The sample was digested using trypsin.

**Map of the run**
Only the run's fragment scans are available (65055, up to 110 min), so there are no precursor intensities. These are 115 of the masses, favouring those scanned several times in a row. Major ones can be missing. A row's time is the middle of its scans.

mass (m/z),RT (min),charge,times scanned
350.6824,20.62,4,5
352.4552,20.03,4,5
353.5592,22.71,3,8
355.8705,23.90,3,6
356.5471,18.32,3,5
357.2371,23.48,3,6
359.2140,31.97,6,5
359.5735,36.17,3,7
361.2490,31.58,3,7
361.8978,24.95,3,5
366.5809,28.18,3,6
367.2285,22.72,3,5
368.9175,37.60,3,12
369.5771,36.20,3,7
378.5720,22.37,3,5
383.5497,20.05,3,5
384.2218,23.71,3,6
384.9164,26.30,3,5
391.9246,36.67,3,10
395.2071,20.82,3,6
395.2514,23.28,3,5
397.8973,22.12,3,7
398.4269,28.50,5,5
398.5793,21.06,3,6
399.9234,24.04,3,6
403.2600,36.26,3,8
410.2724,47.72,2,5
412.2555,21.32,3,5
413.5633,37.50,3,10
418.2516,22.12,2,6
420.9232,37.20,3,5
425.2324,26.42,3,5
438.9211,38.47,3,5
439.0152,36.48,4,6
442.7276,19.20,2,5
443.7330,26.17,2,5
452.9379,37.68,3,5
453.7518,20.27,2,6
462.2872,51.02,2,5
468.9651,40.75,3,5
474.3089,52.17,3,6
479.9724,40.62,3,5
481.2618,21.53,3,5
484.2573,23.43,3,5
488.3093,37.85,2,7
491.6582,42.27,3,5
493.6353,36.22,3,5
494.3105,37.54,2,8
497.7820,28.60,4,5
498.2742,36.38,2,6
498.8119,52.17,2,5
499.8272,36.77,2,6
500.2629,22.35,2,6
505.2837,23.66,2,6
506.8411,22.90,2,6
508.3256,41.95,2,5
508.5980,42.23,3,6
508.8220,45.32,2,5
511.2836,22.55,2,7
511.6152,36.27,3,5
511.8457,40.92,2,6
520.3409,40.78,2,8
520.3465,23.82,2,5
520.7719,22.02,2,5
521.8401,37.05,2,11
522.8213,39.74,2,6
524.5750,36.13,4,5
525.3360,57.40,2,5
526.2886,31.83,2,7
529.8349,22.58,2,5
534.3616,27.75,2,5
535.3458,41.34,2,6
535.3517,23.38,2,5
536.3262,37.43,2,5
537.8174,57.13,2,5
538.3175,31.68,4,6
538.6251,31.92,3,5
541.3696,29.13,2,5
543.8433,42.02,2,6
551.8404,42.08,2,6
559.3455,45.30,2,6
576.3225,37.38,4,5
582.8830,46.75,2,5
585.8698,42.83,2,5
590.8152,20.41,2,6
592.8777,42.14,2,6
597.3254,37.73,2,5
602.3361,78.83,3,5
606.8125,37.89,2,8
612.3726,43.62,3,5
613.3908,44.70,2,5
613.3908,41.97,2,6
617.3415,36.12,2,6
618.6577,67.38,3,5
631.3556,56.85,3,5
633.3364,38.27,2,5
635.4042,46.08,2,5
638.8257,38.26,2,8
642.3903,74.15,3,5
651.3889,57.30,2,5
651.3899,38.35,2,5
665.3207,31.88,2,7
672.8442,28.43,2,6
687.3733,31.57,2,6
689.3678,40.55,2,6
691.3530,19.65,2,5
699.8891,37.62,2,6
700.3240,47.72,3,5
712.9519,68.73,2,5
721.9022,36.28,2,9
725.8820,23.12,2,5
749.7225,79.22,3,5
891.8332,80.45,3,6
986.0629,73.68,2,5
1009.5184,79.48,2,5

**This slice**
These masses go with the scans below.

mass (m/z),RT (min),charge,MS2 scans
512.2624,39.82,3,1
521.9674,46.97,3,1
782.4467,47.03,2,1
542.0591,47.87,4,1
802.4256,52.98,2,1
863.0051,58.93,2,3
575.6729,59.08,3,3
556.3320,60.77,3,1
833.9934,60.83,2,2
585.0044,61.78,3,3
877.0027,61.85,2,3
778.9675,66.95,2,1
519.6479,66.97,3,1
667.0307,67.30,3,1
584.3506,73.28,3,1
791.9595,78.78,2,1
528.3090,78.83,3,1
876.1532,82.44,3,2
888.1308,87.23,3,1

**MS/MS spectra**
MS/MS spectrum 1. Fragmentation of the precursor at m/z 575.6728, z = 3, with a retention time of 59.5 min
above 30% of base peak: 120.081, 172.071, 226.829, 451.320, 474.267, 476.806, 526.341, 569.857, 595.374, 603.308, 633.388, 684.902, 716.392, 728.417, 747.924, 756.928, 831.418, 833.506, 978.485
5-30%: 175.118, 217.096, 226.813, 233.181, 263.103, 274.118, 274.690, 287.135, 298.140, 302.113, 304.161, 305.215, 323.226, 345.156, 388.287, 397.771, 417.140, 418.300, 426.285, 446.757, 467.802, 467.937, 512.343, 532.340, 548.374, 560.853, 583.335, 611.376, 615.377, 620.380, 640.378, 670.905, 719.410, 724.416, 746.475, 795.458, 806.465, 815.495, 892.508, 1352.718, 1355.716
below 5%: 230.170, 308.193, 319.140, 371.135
Proposed peptides:
  (+304.21)-LNTLSPAEGSK(+304.21) (99%)
Assigned peaks:
| m/z | ion |
|---|---|
| 451.320 | y1 |
| 595.374 | y3 |
| 724.416 | y4 |
| 795.458 | y5 |
| 892.508 | y6 |
| 446.757 | y6++ |
| 418.300 | b1 |
| 532.340 | b2 |
| 633.388 | b3 |
| 746.475 | b4 |
| 833.506 | b5 |
| 615.377 | b3-H2O |
| 815.495 | b5-H2O |
| 305.215 | tag ion |

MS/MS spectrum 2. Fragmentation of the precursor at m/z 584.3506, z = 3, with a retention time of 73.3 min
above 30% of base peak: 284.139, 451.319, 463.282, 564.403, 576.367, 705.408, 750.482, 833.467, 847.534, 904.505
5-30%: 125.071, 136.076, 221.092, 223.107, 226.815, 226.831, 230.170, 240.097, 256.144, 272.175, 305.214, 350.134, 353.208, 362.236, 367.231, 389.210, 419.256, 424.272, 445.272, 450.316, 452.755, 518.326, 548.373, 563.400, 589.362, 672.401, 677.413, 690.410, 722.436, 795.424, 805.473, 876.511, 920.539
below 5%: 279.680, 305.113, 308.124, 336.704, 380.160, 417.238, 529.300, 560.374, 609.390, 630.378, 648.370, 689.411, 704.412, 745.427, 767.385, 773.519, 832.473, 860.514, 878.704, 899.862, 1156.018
Proposed peptides:
  (+304.21)-GTLEQAPWIK(+304.21) (99%)
Assigned peaks:
| m/z | ion |
|---|---|
| 451.319 | y1 |
| 564.403 | y2 |
| 750.482 | y3 |
| 847.534 | y4 |
| 424.272 | y4++ |
| 362.236 | b1 |
| 463.282 | b2 |
| 576.367 | b3 |
| 705.408 | b4 |
| 833.467 | b5 |
| 904.505 | b6 |
| 367.231 | y3-NH3++ |
| 445.272 | b2-H2O |
| 548.373 | a3 |
| 677.413 | a4 |
| 805.473 | a5 |
| 876.511 | a6 |
| 256.144 | internal PW-CO |
| 284.139 | internal PW |
| 305.214 | tag ion |

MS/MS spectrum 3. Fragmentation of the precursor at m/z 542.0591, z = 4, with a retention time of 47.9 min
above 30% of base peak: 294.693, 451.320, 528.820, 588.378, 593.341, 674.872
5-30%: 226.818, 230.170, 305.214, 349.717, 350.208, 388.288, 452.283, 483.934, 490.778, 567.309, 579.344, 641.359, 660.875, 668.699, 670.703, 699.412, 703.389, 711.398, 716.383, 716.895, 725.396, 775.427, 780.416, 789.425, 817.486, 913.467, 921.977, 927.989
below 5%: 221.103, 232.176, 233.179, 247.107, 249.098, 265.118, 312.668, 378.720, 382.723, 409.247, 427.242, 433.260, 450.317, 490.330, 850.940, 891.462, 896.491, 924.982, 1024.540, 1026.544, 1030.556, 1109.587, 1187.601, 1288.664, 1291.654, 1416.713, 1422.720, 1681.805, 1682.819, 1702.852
Proposed peptides:
  (+304.21)-FDGK(+304.21)EYTQHK(+304.21) (99%)
Assigned peaks:
| m/z | ion |
|---|---|
| 451.320 | y1 |
| 588.378 | y2 |
| 294.693 | y2++ |
| 817.486 | y4 |
| 409.247 | y4++ |
| 490.778 | y5++ |
| 1109.587 | y6 |
| 452.283 | b1 |
| 567.309 | b2 |
| 528.820 | b4++ |
| 593.341 | b5++ |
| 674.872 | b6++ |
| 725.396 | b7++ |
| 789.425 | b8++ |
| 699.412 | y3-NH3 |
| 350.208 | y3-NH3++ |
| 780.416 | b8-H2O++ |
| 247.107 | internal YT-H2O |
| 265.118 | internal YT |
| 490.330 | internal GK(+304.21) |
| 305.214 | tag ion |

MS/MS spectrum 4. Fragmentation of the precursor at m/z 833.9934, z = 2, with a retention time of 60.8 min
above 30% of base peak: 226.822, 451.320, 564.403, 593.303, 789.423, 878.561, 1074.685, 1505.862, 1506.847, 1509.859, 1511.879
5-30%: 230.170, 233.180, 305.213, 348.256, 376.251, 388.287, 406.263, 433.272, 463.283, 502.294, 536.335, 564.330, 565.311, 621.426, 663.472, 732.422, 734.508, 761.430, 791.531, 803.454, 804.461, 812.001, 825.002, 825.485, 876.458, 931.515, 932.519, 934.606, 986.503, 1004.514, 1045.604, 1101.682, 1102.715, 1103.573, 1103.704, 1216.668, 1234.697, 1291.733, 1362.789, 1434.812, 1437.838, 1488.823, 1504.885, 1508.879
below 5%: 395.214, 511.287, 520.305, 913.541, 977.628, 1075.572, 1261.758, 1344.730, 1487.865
Proposed peptides:
  (+304.21)-AGC(+57.02)PVSQVLK(+304.21) (99%)
Assigned peaks:
| m/z | ion |
|---|---|
| 451.320 | y1 |
| 564.403 | y2 |
| 663.472 | y3 |
| 791.531 | y4 |
| 878.561 | y5 |
| 977.628 | y6 |
| 1074.685 | y7 |
| 1291.733 | y9 |
| 376.251 | b1 |
| 433.272 | b2 |
| 593.303 | b3 |
| 789.423 | b5 |
| 876.458 | b6 |
| 1004.514 | b7 |
| 1103.573 | b8 |
| 1216.668 | b9 |
| 986.503 | b7-H2O |
| 348.256 | a1 |
| 565.311 | a3 |
| 761.430 | a5 |
| 825.485 | precursor-NH3++ |
| 511.287 | internal PVSQV |
| 305.213 | tag ion |
Another precursor seems to contribute: (+304.21)-TGTPAAQIGLK(+304.21), 2+, precursor 833.01. Ions: b2 463.283, b3 564.330, y3 621.426, b5 732.422, y4 734.508, b6 803.454, b7 931.515

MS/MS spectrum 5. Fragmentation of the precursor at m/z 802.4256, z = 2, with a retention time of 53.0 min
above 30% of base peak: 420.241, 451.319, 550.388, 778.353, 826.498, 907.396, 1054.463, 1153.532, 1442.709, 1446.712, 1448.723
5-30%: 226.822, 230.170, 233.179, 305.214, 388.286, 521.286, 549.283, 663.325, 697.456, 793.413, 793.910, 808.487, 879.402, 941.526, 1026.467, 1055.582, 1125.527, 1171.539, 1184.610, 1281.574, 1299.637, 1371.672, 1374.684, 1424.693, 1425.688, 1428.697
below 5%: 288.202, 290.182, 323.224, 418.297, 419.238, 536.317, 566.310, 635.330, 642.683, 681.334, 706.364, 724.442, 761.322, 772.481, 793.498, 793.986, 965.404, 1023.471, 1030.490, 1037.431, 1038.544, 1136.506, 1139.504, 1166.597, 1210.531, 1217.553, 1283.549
Proposed peptides:
  (+304.21)-DENDEFVK(+304.21) (99%)
Assigned peaks:
| m/z | ion |
|---|---|
| 451.319 | y1 |
| 550.388 | y2 |
| 697.456 | y3 |
| 826.498 | y4 |
| 941.526 | y5 |
| 1184.610 | y7 |
| 420.241 | b1 |
| 549.283 | b2 |
| 663.325 | b3 |
| 778.353 | b4 |
| 907.396 | b5 |
| 1054.463 | b6 |
| 1153.532 | b7 |
| 808.487 | y4-H2O |
| 1038.544 | y6-NH3 |
| 1166.597 | y7-H2O |
| 761.322 | b4-NH3 |
| 1037.431 | b6-NH3 |
| 1136.506 | b7-NH3 |
| 521.286 | a2 |
| 635.330 | a3 |
| 879.402 | a5 |
| 1026.467 | a6 |
| 793.413 | precursor-H2O++ |
| 793.910 | precursor-NH3++ |
| 305.214 | tag ion |

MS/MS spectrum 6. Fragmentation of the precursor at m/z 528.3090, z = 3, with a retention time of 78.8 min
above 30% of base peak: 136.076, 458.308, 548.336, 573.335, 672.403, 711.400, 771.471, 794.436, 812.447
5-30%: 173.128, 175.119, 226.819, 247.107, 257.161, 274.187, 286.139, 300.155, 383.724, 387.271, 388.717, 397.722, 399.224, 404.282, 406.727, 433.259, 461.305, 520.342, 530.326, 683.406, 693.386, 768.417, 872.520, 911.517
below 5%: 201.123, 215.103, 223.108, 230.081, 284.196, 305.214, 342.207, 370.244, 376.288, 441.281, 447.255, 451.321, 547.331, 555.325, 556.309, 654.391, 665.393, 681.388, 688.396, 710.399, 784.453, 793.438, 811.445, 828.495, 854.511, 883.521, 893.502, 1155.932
Proposed peptides:
  (+304.21)-VGSYTVVDALVR (99%)
Assigned peaks:
| m/z | ion |
|---|---|
| 175.119 | y1 |
| 274.187 | y2 |
| 387.271 | y3 |
| 458.308 | y4 |
| 573.335 | y5 |
| 672.403 | y6 |
| 771.471 | y7 |
| 872.520 | y8 |
| 404.282 | b1 |
| 461.305 | b2 |
| 548.336 | b3 |
| 711.400 | b4 |
| 812.447 | b5 |
| 911.517 | b6 |
| 257.161 | y2-NH3 |
| 370.244 | y3-NH3 |
| 441.281 | y4-NH3 |
| 555.325 | y5-H2O |
| 556.309 | y5-NH3 |
| 654.391 | y6-H2O |
| 854.511 | y8-H2O |
| 530.326 | b3-H2O |
| 693.386 | b4-H2O |
| 794.436 | b5-H2O |
| 893.502 | b6-H2O |
| 376.288 | a1 |
| 520.342 | a3 |
| 683.406 | a4 |
| 784.453 | a5 |
| 883.521 | a6 |
| 173.128 | internal TV-CO |
| 201.123 | internal TV |
| 215.103 | internal VD |
| 284.196 | internal ALV |
| 286.139 | internal VDA |
| 300.155 | internal DAL |
| 399.224 | internal VDAL |
| 136.076 | imm Y |
| 305.214 | tag ion |

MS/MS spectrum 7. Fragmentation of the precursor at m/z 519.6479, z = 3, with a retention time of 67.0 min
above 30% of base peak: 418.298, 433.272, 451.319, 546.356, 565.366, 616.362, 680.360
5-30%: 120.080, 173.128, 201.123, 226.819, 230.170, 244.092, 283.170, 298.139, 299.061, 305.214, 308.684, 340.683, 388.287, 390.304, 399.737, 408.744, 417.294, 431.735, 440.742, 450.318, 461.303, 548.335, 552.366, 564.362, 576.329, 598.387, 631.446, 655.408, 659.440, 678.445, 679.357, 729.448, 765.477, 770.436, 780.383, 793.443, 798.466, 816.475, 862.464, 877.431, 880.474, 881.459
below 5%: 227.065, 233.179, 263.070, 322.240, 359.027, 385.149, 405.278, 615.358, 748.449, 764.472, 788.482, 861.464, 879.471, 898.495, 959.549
Proposed peptides:
  (+304.21)-QLIQDGFK(+304.21) (99%)
Assigned peaks:
| m/z | ion |
|---|---|
| 451.319 | y1 |
| 598.387 | y2 |
| 655.408 | y3 |
| 770.436 | y4 |
| 898.495 | y5 |
| 433.272 | b1 |
| 546.356 | b2 |
| 659.440 | b3 |
| 959.549 | b6 |
| 881.459 | y5-NH3 |
| 440.742 | y5-H2O++ |
| 405.278 | a1 |
| 631.446 | a3 |
| 120.080 | imm F |
| 305.214 | tag ion |

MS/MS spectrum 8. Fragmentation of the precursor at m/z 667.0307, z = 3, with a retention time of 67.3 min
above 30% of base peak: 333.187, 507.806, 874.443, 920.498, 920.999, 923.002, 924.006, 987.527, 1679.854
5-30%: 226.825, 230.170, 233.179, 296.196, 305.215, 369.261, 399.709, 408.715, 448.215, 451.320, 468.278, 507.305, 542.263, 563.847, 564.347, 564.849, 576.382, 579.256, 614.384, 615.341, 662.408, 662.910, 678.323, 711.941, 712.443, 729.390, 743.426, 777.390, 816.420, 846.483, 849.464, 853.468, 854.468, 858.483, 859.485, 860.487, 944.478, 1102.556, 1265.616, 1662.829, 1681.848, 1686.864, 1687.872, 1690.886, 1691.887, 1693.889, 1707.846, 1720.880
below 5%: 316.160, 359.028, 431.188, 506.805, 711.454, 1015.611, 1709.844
Proposed peptides:
  (+304.21)-YFNSQIAQEYK(+304.21) (90%)
Assigned peaks:
| m/z | ion |
|---|---|
| 451.320 | y1 |
| 614.384 | y2 |
| 743.426 | y3 |
| 468.278 | b1 |
| 615.341 | b2 |
| 729.390 | b3 |
| 816.420 | b4 |
| 944.478 | b5 |
| 853.468 | y4-H2O |
| 305.215 | tag ion |

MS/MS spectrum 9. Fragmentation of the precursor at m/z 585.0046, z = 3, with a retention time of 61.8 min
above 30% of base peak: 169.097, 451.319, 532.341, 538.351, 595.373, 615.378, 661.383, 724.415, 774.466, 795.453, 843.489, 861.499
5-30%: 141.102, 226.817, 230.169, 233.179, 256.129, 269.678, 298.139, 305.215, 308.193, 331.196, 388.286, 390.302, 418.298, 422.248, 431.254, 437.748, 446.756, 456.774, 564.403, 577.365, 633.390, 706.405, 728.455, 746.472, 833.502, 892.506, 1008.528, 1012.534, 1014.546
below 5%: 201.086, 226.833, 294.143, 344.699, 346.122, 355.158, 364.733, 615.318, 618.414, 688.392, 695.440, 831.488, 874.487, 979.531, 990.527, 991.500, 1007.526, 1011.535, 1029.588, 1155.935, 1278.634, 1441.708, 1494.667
Proposed peptides:
  (+304.21)-LNTLS(+27.99)PAEGSK(+304.21) (45%)
  (+304.21)-LNT(+27.99)LSPAEGSK(+304.21) (45%)
Assigned peaks for the first candidate:
| m/z | ion |
|---|---|
| 451.319 | y1 |
| 538.351 | y2 |
| 269.678 | y2++ |
| 595.373 | y3 |
| 724.415 | y4 |
| 795.453 | y5 |
| 892.506 | y6 |
| 446.756 | y6++ |
| 1007.526 | y7 |
| 418.298 | b1 |
| 532.341 | b2 |
| 633.390 | b3 |
| 746.472 | b4 |
| 861.499 | b5 |
| 1029.588 | b7 |
| 577.365 | y3-H2O |
| 706.405 | y4-H2O |
| 874.487 | y6-H2O |
| 437.748 | y6-H2O++ |
| 615.378 | b3-H2O |
| 728.455 | b4-H2O |
| 843.489 | b5-H2O |
| 390.302 | a1 |
| 833.502 | a5 |
| 141.102 | internal PA-CO |
| 169.097 | internal PA |
| 201.086 | internal AE |
| 298.139 | internal PAE |
| 355.158 | internal PAEG |
| 305.215 | tag ion |

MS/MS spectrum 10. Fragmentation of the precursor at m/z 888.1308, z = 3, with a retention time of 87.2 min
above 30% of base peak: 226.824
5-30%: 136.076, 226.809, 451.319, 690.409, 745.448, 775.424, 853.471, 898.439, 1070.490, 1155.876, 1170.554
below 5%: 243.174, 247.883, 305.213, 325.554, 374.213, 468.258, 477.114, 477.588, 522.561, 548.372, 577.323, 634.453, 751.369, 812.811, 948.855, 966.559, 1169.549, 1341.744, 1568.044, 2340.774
Proposed peptides:
  (+304.21)-NTGIYLTGLQQVGDFTFEGAAR (90%)
Assigned peaks:
| m/z | ion |
|---|---|
| 374.213 | y4 |
| 751.369 | y7 |
| 898.439 | y8 |
| 1070.490 | y10 |
| 1169.549 | y11 |
| 577.323 | b3 |
| 690.409 | b4 |
| 853.471 | b5 |
| 966.559 | b6 |
| 136.076 | imm Y |
| 305.213 | tag ion |
| 1170.554 | y11 13C |

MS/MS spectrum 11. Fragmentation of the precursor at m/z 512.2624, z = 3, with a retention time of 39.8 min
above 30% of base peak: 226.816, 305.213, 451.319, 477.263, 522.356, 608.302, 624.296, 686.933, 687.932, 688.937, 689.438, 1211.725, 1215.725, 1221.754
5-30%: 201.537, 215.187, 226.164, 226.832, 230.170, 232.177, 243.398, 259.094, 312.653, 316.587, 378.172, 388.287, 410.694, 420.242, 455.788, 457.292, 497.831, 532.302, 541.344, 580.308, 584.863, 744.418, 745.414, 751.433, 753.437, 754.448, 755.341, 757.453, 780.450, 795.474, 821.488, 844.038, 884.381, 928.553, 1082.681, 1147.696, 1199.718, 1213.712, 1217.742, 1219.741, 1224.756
Proposed peptides:
  (+304.21)-N(+0.98)GM(+15.99)MEEAK(+304.21) (60%)
  (+304.21)-N(+0.98)GMM(+15.99)EEAK(+304.21) (35%)
Assigned peaks for the first candidate:
| m/z | ion |
|---|---|
| 451.319 | y1 |
| 226.164 | y1++ |
| 522.356 | y2 |
| 780.450 | y4 |
| 420.242 | b1 |
| 477.263 | b2 |
| 624.296 | b3 |
| 755.341 | b4 |
| 884.381 | b5 |
| 305.213 | tag ion |

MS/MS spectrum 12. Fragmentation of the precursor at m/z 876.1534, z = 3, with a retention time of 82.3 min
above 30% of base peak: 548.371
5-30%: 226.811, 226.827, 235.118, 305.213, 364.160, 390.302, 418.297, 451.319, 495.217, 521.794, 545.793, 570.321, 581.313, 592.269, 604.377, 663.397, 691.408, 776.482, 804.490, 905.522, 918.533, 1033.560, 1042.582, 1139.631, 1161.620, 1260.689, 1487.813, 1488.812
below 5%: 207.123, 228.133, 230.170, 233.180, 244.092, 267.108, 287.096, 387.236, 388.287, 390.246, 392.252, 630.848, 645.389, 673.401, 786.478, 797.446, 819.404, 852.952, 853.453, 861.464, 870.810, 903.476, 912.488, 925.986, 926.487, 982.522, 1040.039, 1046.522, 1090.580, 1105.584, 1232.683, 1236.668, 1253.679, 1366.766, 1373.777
Proposed peptides:
  (+304.21)-IWSLNN(+0.98)GAVLNPHEIDPK(+304.21) (99%)
Assigned peaks:
| m/z | ion |
|---|---|
| 451.319 | y1 |
| 548.371 | y2 |
| 663.397 | y3 |
| 776.482 | y4 |
| 905.522 | y5 |
| 1042.582 | y6 |
| 521.794 | y6++ |
| 1139.631 | y7 |
| 570.321 | y7++ |
| 1253.679 | y8 |
| 1366.766 | y9 |
| 797.446 | y12++ |
| 418.297 | b1 |
| 604.377 | b2 |
| 691.408 | b3 |
| 804.490 | b4 |
| 918.533 | b5 |
| 1033.560 | b6 |
| 1090.580 | b7 |
| 1161.620 | b8 |
| 1260.689 | b9 |
| 1373.777 | b10 |
| 1487.813 | b11 |
| 861.464 | b13++ |
| 925.986 | b14++ |
| 982.522 | b15++ |
| 1040.039 | b16++ |
| 645.389 | y3-H2O |
| 903.476 | y14-NH3++ |
| 673.401 | b3-H2O |
| 786.478 | b4-H2O |
| 852.952 | b13-NH3++ |
| 390.302 | a1 |
| 207.123 | internal PH-CO |
| 228.133 | internal LN |
| 235.118 | internal PH |
| 244.092 | internal N(+0.98)GA |
| 267.108 | internal HE |
| 287.096 | internal NN(+0.98)G |
| 364.160 | internal PHE |
| 495.217 | internal HEID |
| 592.269 | internal PHEID |
| 305.213 | tag ion |
| 853.453 | b13-NH3++ 13C |
| 926.487 | b14++ 13C |
| 1488.812 | b11 13C |

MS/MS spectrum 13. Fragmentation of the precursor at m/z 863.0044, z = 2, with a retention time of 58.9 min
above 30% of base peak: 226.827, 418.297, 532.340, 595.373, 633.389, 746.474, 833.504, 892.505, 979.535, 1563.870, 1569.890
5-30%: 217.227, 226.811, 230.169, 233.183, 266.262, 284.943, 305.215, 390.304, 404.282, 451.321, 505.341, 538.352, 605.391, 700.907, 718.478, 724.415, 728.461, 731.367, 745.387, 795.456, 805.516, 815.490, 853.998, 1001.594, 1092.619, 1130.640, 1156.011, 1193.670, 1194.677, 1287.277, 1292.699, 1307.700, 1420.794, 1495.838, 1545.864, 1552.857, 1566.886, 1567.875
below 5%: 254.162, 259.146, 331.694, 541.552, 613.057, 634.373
Same neutral mass as scan 1, in a different charge state. The peaks in common include that scan's b3, b4, b5, y1, y3, y4, y5 and y6.
Proposed peptides:
  (+304.21)-LNTLSPAEGSK(+304.21) (99%)
Assigned peaks:
| m/z | ion |
|---|---|
| 451.321 | y1 |
| 538.352 | y2 |
| 595.373 | y3 |
| 724.415 | y4 |
| 795.456 | y5 |
| 892.505 | y6 |
| 979.535 | y7 |
| 1092.619 | y8 |
| 1193.670 | y9 |
| 1307.700 | y10 |
| 418.297 | b1 |
| 532.340 | b2 |
| 633.389 | b3 |
| 746.474 | b4 |
| 833.504 | b5 |
| 1001.594 | b7 |
| 1130.640 | b8 |
| 728.461 | b4-H2O |
| 815.490 | b5-H2O |
| 390.304 | a1 |
| 605.391 | a3 |
| 718.478 | a4 |
| 853.998 | precursor-H2O++ |
| 305.215 | tag ion |
| 1194.677 | y9 13C |

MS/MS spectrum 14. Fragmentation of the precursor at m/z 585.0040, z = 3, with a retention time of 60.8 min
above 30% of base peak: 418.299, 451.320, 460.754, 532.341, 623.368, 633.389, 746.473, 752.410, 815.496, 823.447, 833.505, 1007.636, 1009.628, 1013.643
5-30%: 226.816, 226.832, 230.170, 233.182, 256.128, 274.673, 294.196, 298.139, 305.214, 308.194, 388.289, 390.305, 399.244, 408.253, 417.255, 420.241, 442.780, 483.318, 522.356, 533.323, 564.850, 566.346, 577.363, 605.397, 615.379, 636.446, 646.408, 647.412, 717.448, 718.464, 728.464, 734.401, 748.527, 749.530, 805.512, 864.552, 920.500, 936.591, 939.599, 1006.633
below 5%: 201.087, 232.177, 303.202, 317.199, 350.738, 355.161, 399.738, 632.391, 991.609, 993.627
Against scan 1, the neutral mass is about 27.99 Da heavier. The peaks in common include that scan's b1, b2, b3, b4, b5 and y1. Moved by the same mass, divided by the ion's charge: that scan's y3 to 623.368, y4 to 752.410, y5 to 823.447, y6 to 920.500, y6++ to 460.754.
Proposed peptides:
  (+304.21)-LNTLSPAEGS(+27.99)K(+304.21) (90%)
Assigned peaks:
| m/z | ion |
|---|---|
| 451.320 | y1 |
| 566.346 | y2 |
| 623.368 | y3 |
| 752.410 | y4 |
| 823.447 | y5 |
| 920.500 | y6 |
| 460.754 | y6++ |
| 418.299 | b1 |
| 532.341 | b2 |
| 633.389 | b3 |
| 746.473 | b4 |
| 833.505 | b5 |
| 274.673 | y2-H2O++ |
| 734.401 | y4-H2O |
| 615.379 | b3-H2O |
| 728.464 | b4-H2O |
| 815.496 | b5-H2O |
| 390.305 | a1 |
| 605.397 | a3 |
| 805.512 | a5 |
| 201.087 | internal AE |
| 256.128 | internal SPA |
| 298.139 | internal PAE |
| 355.161 | internal PAEG |
| 305.214 | tag ion |

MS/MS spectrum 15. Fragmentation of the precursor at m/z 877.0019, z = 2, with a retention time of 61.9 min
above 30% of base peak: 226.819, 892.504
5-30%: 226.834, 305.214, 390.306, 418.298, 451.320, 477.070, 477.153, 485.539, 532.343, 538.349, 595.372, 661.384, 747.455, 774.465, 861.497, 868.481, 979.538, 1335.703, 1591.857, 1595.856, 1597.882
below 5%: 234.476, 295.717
The same neutral mass as scan 14, in a different charge state. A modification may sit on another residue here, which would move the fragments between the two sites. Recurring here: scan 14's b1, b2 and y1.
Proposed peptides:
  (+304.21)-LNT(+27.99)LSPAEGSK(+304.21) (90%)
Assigned peaks:
| m/z | ion |
|---|---|
| 451.320 | y1 |
| 538.349 | y2 |
| 595.372 | y3 |
| 892.504 | y6 |
| 979.538 | y7 |
| 1335.703 | y10 |
| 418.298 | b1 |
| 532.343 | b2 |
| 661.384 | b3 |
| 774.465 | b4 |
| 861.497 | b5 |
| 390.306 | a1 |
| 868.481 | precursor-NH3++ |
| 305.214 | tag ion |

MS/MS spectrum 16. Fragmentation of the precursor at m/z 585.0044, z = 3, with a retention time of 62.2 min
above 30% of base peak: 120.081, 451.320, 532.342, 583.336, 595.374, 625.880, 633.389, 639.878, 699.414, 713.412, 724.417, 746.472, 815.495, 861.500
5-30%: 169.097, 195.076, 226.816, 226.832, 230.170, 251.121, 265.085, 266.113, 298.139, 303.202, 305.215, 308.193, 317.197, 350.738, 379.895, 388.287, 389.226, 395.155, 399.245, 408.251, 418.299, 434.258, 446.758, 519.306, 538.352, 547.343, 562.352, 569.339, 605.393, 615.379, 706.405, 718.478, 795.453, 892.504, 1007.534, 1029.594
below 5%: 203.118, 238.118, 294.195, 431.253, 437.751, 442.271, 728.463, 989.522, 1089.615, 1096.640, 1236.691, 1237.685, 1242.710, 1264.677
The same precursor as scan 14. A modification may sit on another residue here, which would move the fragments between the two sites. Recurring here: scan 14's b1, b2, b3, b4 and y1.
Proposed peptides:
  (+304.21)-LNTLS(+27.99)PAEGSK(+304.21) (90%)
Assigned peaks:
| m/z | ion |
|---|---|
| 451.320 | y1 |
| 538.352 | y2 |
| 595.374 | y3 |
| 724.417 | y4 |
| 795.453 | y5 |
| 892.504 | y6 |
| 446.758 | y6++ |
| 1007.534 | y7 |
| 418.299 | b1 |
| 532.342 | b2 |
| 633.389 | b3 |
| 746.472 | b4 |
| 861.500 | b5 |
| 1029.594 | b7 |
| 706.405 | y4-H2O |
| 389.226 | y5-H2O++ |
| 437.751 | y6-H2O++ |
| 989.522 | y7-H2O |
| 615.379 | b3-H2O |
| 728.463 | b4-H2O |
| 605.393 | a3 |
| 718.478 | a4 |
| 298.139 | internal PAE |
| 305.215 | tag ion |

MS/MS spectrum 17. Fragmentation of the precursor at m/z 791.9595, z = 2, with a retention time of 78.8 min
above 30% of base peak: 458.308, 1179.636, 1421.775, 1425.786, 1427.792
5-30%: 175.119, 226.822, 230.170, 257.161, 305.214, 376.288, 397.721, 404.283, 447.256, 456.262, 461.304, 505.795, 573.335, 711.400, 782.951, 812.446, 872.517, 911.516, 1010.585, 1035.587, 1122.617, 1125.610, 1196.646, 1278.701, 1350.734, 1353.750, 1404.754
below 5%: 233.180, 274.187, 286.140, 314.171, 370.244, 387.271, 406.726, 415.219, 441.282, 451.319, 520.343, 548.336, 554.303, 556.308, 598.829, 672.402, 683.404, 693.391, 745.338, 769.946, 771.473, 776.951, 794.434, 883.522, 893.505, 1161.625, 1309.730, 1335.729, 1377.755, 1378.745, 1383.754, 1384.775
Same neutral mass as scan 6, in a different charge state and at about the same time. Recurring here: that scan's y1, y2, y3, y4, y5, y6, y7 and y8.
Proposed peptides:
  (+304.21)-VGSYTVVDALVR (99%)
Assigned peaks:
| m/z | ion |
|---|---|
| 175.119 | y1 |
| 274.187 | y2 |
| 387.271 | y3 |
| 458.308 | y4 |
| 573.335 | y5 |
| 672.402 | y6 |
| 771.473 | y7 |
| 872.517 | y8 |
| 1035.587 | y9 |
| 1122.617 | y10 |
| 1179.636 | y11 |
| 404.283 | b1 |
| 461.304 | b2 |
| 548.336 | b3 |
| 711.400 | b4 |
| 812.446 | b5 |
| 911.516 | b6 |
| 1010.585 | b7 |
| 1125.610 | b8 |
| 1196.646 | b9 |
| 1309.730 | b10 |
| 257.161 | y2-NH3 |
| 370.244 | y3-NH3 |
| 441.282 | y4-NH3 |
| 556.308 | y5-NH3 |
| 1161.625 | y11-H2O |
| 693.391 | b4-H2O |
| 794.434 | b5-H2O |
| 893.505 | b6-H2O |
| 376.288 | a1 |
| 520.343 | a3 |
| 683.404 | a4 |
| 883.522 | a6 |
| 782.951 | precursor-H2O++ |
| 286.140 | internal VDA |
| 314.171 | internal VVD |
| 415.219 | internal TVVD |
| 305.214 | tag ion |

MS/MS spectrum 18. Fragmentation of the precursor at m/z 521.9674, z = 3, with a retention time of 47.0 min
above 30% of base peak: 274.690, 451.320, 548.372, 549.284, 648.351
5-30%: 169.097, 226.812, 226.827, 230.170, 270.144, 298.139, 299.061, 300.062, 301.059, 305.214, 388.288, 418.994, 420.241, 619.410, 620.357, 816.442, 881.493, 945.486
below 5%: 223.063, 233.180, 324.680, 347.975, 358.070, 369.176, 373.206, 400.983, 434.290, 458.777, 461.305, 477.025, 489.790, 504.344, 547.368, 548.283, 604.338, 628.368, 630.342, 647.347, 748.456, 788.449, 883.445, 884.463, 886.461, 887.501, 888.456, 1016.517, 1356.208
Proposed peptides:
  (+304.21)-DEVPAEAPK(+304.21) (99%)
Assigned peaks:
| m/z | ion |
|---|---|
| 451.320 | y1 |
| 548.372 | y2 |
| 274.690 | y2++ |
| 619.410 | y3 |
| 748.456 | y4 |
| 458.777 | y6++ |
| 420.241 | b1 |
| 549.284 | b2 |
| 648.351 | b3 |
| 816.442 | b5 |
| 945.486 | b6 |
| 1016.517 | b7 |
| 434.290 | y1-NH3 |
| 630.342 | b3-H2O |
| 620.357 | a3 |
| 788.449 | a5 |
| 169.097 | internal PA |
| 298.139 | internal PAE |
| 369.176 | internal PAEA |
| 305.214 | tag ion |

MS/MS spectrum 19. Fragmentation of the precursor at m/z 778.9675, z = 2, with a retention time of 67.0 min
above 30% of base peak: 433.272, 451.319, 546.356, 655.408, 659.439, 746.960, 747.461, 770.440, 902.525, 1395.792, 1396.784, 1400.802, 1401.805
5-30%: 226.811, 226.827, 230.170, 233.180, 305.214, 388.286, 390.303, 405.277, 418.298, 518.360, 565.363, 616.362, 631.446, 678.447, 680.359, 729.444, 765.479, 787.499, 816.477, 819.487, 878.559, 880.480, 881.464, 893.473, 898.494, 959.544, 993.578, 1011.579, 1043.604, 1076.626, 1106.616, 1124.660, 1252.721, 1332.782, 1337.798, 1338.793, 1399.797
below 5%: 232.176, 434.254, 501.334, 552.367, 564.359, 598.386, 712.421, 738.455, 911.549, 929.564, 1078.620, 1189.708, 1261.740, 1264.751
The same neutral mass as scan 7, at another charge and at about the same time. The peaks in common include scan 7's b2, b3, b6, y1, y2, y3, y4 and y5.
Proposed peptides:
  (+304.21)-QLIQDGFK(+304.21) (99%)
Assigned peaks:
| m/z | ion |
|---|---|
| 451.319 | y1 |
| 598.386 | y2 |
| 655.408 | y3 |
| 770.440 | y4 |
| 898.494 | y5 |
| 1011.579 | y6 |
| 1124.660 | y7 |
| 433.272 | b1 |
| 546.356 | b2 |
| 659.439 | b3 |
| 787.499 | b4 |
| 902.525 | b5 |
| 959.544 | b6 |
| 1106.616 | b7 |
| 880.480 | y5-H2O |
| 881.464 | y5-NH3 |
| 405.277 | a1 |
| 518.360 | a2 |
| 631.446 | a3 |
| 1078.620 | a7 |
| 305.214 | tag ion |

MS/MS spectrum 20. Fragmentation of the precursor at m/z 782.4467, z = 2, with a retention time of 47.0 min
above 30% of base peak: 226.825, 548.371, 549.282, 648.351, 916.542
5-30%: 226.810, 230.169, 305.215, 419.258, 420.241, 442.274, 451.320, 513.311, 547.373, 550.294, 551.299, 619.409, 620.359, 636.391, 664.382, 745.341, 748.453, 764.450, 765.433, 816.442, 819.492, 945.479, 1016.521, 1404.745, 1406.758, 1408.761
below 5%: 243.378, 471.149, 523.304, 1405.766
Same neutral mass as scan 18, at another charge and at about the same time. Shared peaks include scan 18's b3, b5, b6, b7, y1, y2, y3 and y4.
Proposed peptides:
  (+304.21)-DEVPAEAPK(+304.21) (99%)
Assigned peaks:
| m/z | ion |
|---|---|
| 451.320 | y1 |
| 548.371 | y2 |
| 619.409 | y3 |
| 748.453 | y4 |
| 819.492 | y5 |
| 916.542 | y6 |
| 420.241 | b1 |
| 549.282 | b2 |
| 648.351 | b3 |
| 816.442 | b5 |
| 945.479 | b6 |
| 1016.521 | b7 |
| 620.359 | a3 |
| 305.215 | tag ion |

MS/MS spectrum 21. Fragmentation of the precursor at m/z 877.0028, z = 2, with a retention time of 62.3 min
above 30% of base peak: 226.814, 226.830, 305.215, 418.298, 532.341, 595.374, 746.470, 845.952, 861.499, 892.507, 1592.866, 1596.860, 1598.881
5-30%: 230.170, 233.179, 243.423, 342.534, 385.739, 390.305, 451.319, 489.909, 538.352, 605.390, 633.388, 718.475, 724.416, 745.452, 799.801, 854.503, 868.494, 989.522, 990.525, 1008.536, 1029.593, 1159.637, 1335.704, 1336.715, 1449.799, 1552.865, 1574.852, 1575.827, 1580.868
The same neutral mass as scan 16, in a different charge state and at about the same time. The peaks in common include scan 16's b4, b5, b7, y1, y2, y3, y4 and y6.
Proposed peptides:
  (+304.21)-LNTLS(+27.99)PAEGSK(+304.21) (90%)
Assigned peaks:
| m/z | ion |
|---|---|
| 451.319 | y1 |
| 538.352 | y2 |
| 595.374 | y3 |
| 724.416 | y4 |
| 892.507 | y6 |
| 1335.704 | y10 |
| 418.298 | b1 |
| 532.341 | b2 |
| 633.388 | b3 |
| 746.470 | b4 |
| 861.499 | b5 |
| 1029.593 | b7 |
| 989.522 | y7-H2O |
| 390.305 | a1 |
| 605.390 | a3 |
| 718.475 | a4 |
| 868.494 | precursor-NH3++ |
| 305.215 | tag ion |
| 1336.715 | y10 13C |

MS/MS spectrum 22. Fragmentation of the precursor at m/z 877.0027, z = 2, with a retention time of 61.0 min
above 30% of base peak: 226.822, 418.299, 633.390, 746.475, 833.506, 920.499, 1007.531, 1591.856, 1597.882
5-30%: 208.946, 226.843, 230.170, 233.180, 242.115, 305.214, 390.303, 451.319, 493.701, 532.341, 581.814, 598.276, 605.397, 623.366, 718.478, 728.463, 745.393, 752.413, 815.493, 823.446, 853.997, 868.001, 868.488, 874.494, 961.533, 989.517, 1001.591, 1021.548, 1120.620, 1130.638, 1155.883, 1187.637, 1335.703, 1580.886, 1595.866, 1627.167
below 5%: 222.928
The same precursor as scan 21. A modification may sit on another residue here, which would move the fragments between the two sites. Shared peaks include scan 21's b1, b2, b3, b4, y1 and y10.
Proposed peptides:
  (+304.21)-LNTLSPAEGS(+27.99)K(+304.21) (90%)
Assigned peaks:
| m/z | ion |
|---|---|
| 451.319 | y1 |
| 623.366 | y3 |
| 752.413 | y4 |
| 823.446 | y5 |
| 920.499 | y6 |
| 1007.531 | y7 |
| 1120.620 | y8 |
| 1335.703 | y10 |
| 418.299 | b1 |
| 532.341 | b2 |
| 633.390 | b3 |
| 746.475 | b4 |
| 833.506 | b5 |
| 1001.591 | b7 |
| 1130.638 | b8 |
| 989.517 | y7-H2O |
| 728.463 | b4-H2O |
| 815.493 | b5-H2O |
| 390.303 | a1 |
| 605.397 | a3 |
| 718.478 | a4 |
| 868.001 | precursor-H2O++ |
| 868.488 | precursor-NH3++ |
| 305.214 | tag ion |

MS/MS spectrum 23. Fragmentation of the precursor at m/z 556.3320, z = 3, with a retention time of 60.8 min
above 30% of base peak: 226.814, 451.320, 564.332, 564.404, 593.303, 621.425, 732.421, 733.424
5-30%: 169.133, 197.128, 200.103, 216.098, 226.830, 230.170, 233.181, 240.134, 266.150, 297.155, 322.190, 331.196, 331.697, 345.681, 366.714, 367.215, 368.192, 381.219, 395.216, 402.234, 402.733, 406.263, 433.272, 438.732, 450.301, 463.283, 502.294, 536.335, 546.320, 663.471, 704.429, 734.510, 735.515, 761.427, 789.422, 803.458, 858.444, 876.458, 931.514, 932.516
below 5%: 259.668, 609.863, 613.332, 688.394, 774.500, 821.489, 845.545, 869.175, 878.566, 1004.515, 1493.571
The same neutral mass as scan 4, at another charge and at about the same time. Shared peaks include scan 4's b3, b5, b6, b7, y1, y2, y3 and y5.
Proposed peptides:
  (+304.21)-AGC(+57.02)PVSQVLK(+304.21) (99%)
Assigned peaks:
| m/z | ion |
|---|---|
| 451.320 | y1 |
| 564.404 | y2 |
| 663.471 | y3 |
| 878.566 | y5 |
| 433.272 | b2 |
| 593.303 | b3 |
| 789.422 | b5 |
| 876.458 | b6 |
| 1004.515 | b7 |
| 774.500 | y4-NH3 |
| 858.444 | b6-H2O |
| 761.427 | a5 |

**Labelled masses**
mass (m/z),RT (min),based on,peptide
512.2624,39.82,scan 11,(+304.21)-N(+0.98)GM(+15.99)MEEAK(+304.21) (site uncertain)
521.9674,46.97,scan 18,(+304.21)-DEVPAEAPK(+304.21)
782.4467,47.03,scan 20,(+304.21)-DEVPAEAPK(+304.21)
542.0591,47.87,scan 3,(+304.21)-FDGK(+304.21)EYTQHK(+304.21)
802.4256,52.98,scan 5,(+304.21)-DENDEFVK(+304.21)
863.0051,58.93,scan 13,(+304.21)-LNTLSPAEGSK(+304.21)
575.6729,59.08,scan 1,(+304.21)-LNTLSPAEGSK(+304.21)
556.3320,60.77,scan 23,(+304.21)-AGC(+57.02)PVSQVLK(+304.21)
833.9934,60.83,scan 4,(+304.21)-AGC(+57.02)PVSQVLK(+304.21)
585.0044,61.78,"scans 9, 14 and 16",(+304.21)-LNTLS(+27.99)PAEGSK(+304.21)
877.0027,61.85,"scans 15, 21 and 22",(+304.21)-LNTLS(+27.99)PAEGSK(+304.21)
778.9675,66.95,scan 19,(+304.21)-QLIQDGFK(+304.21)
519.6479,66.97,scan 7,(+304.21)-QLIQDGFK(+304.21)
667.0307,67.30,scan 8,(+304.21)-YFNSQIAQEYK(+304.21)
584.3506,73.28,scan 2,(+304.21)-GTLEQAPWIK(+304.21)
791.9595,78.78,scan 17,(+304.21)-VGSYTVVDALVR
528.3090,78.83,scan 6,(+304.21)-VGSYTVVDALVR
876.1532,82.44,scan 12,(+304.21)-IWSLNN(+0.98)GAVLNPHEIDPK(+304.21)
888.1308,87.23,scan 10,(+304.21)-NTGIYLTGLQQVGDFTFEGAAR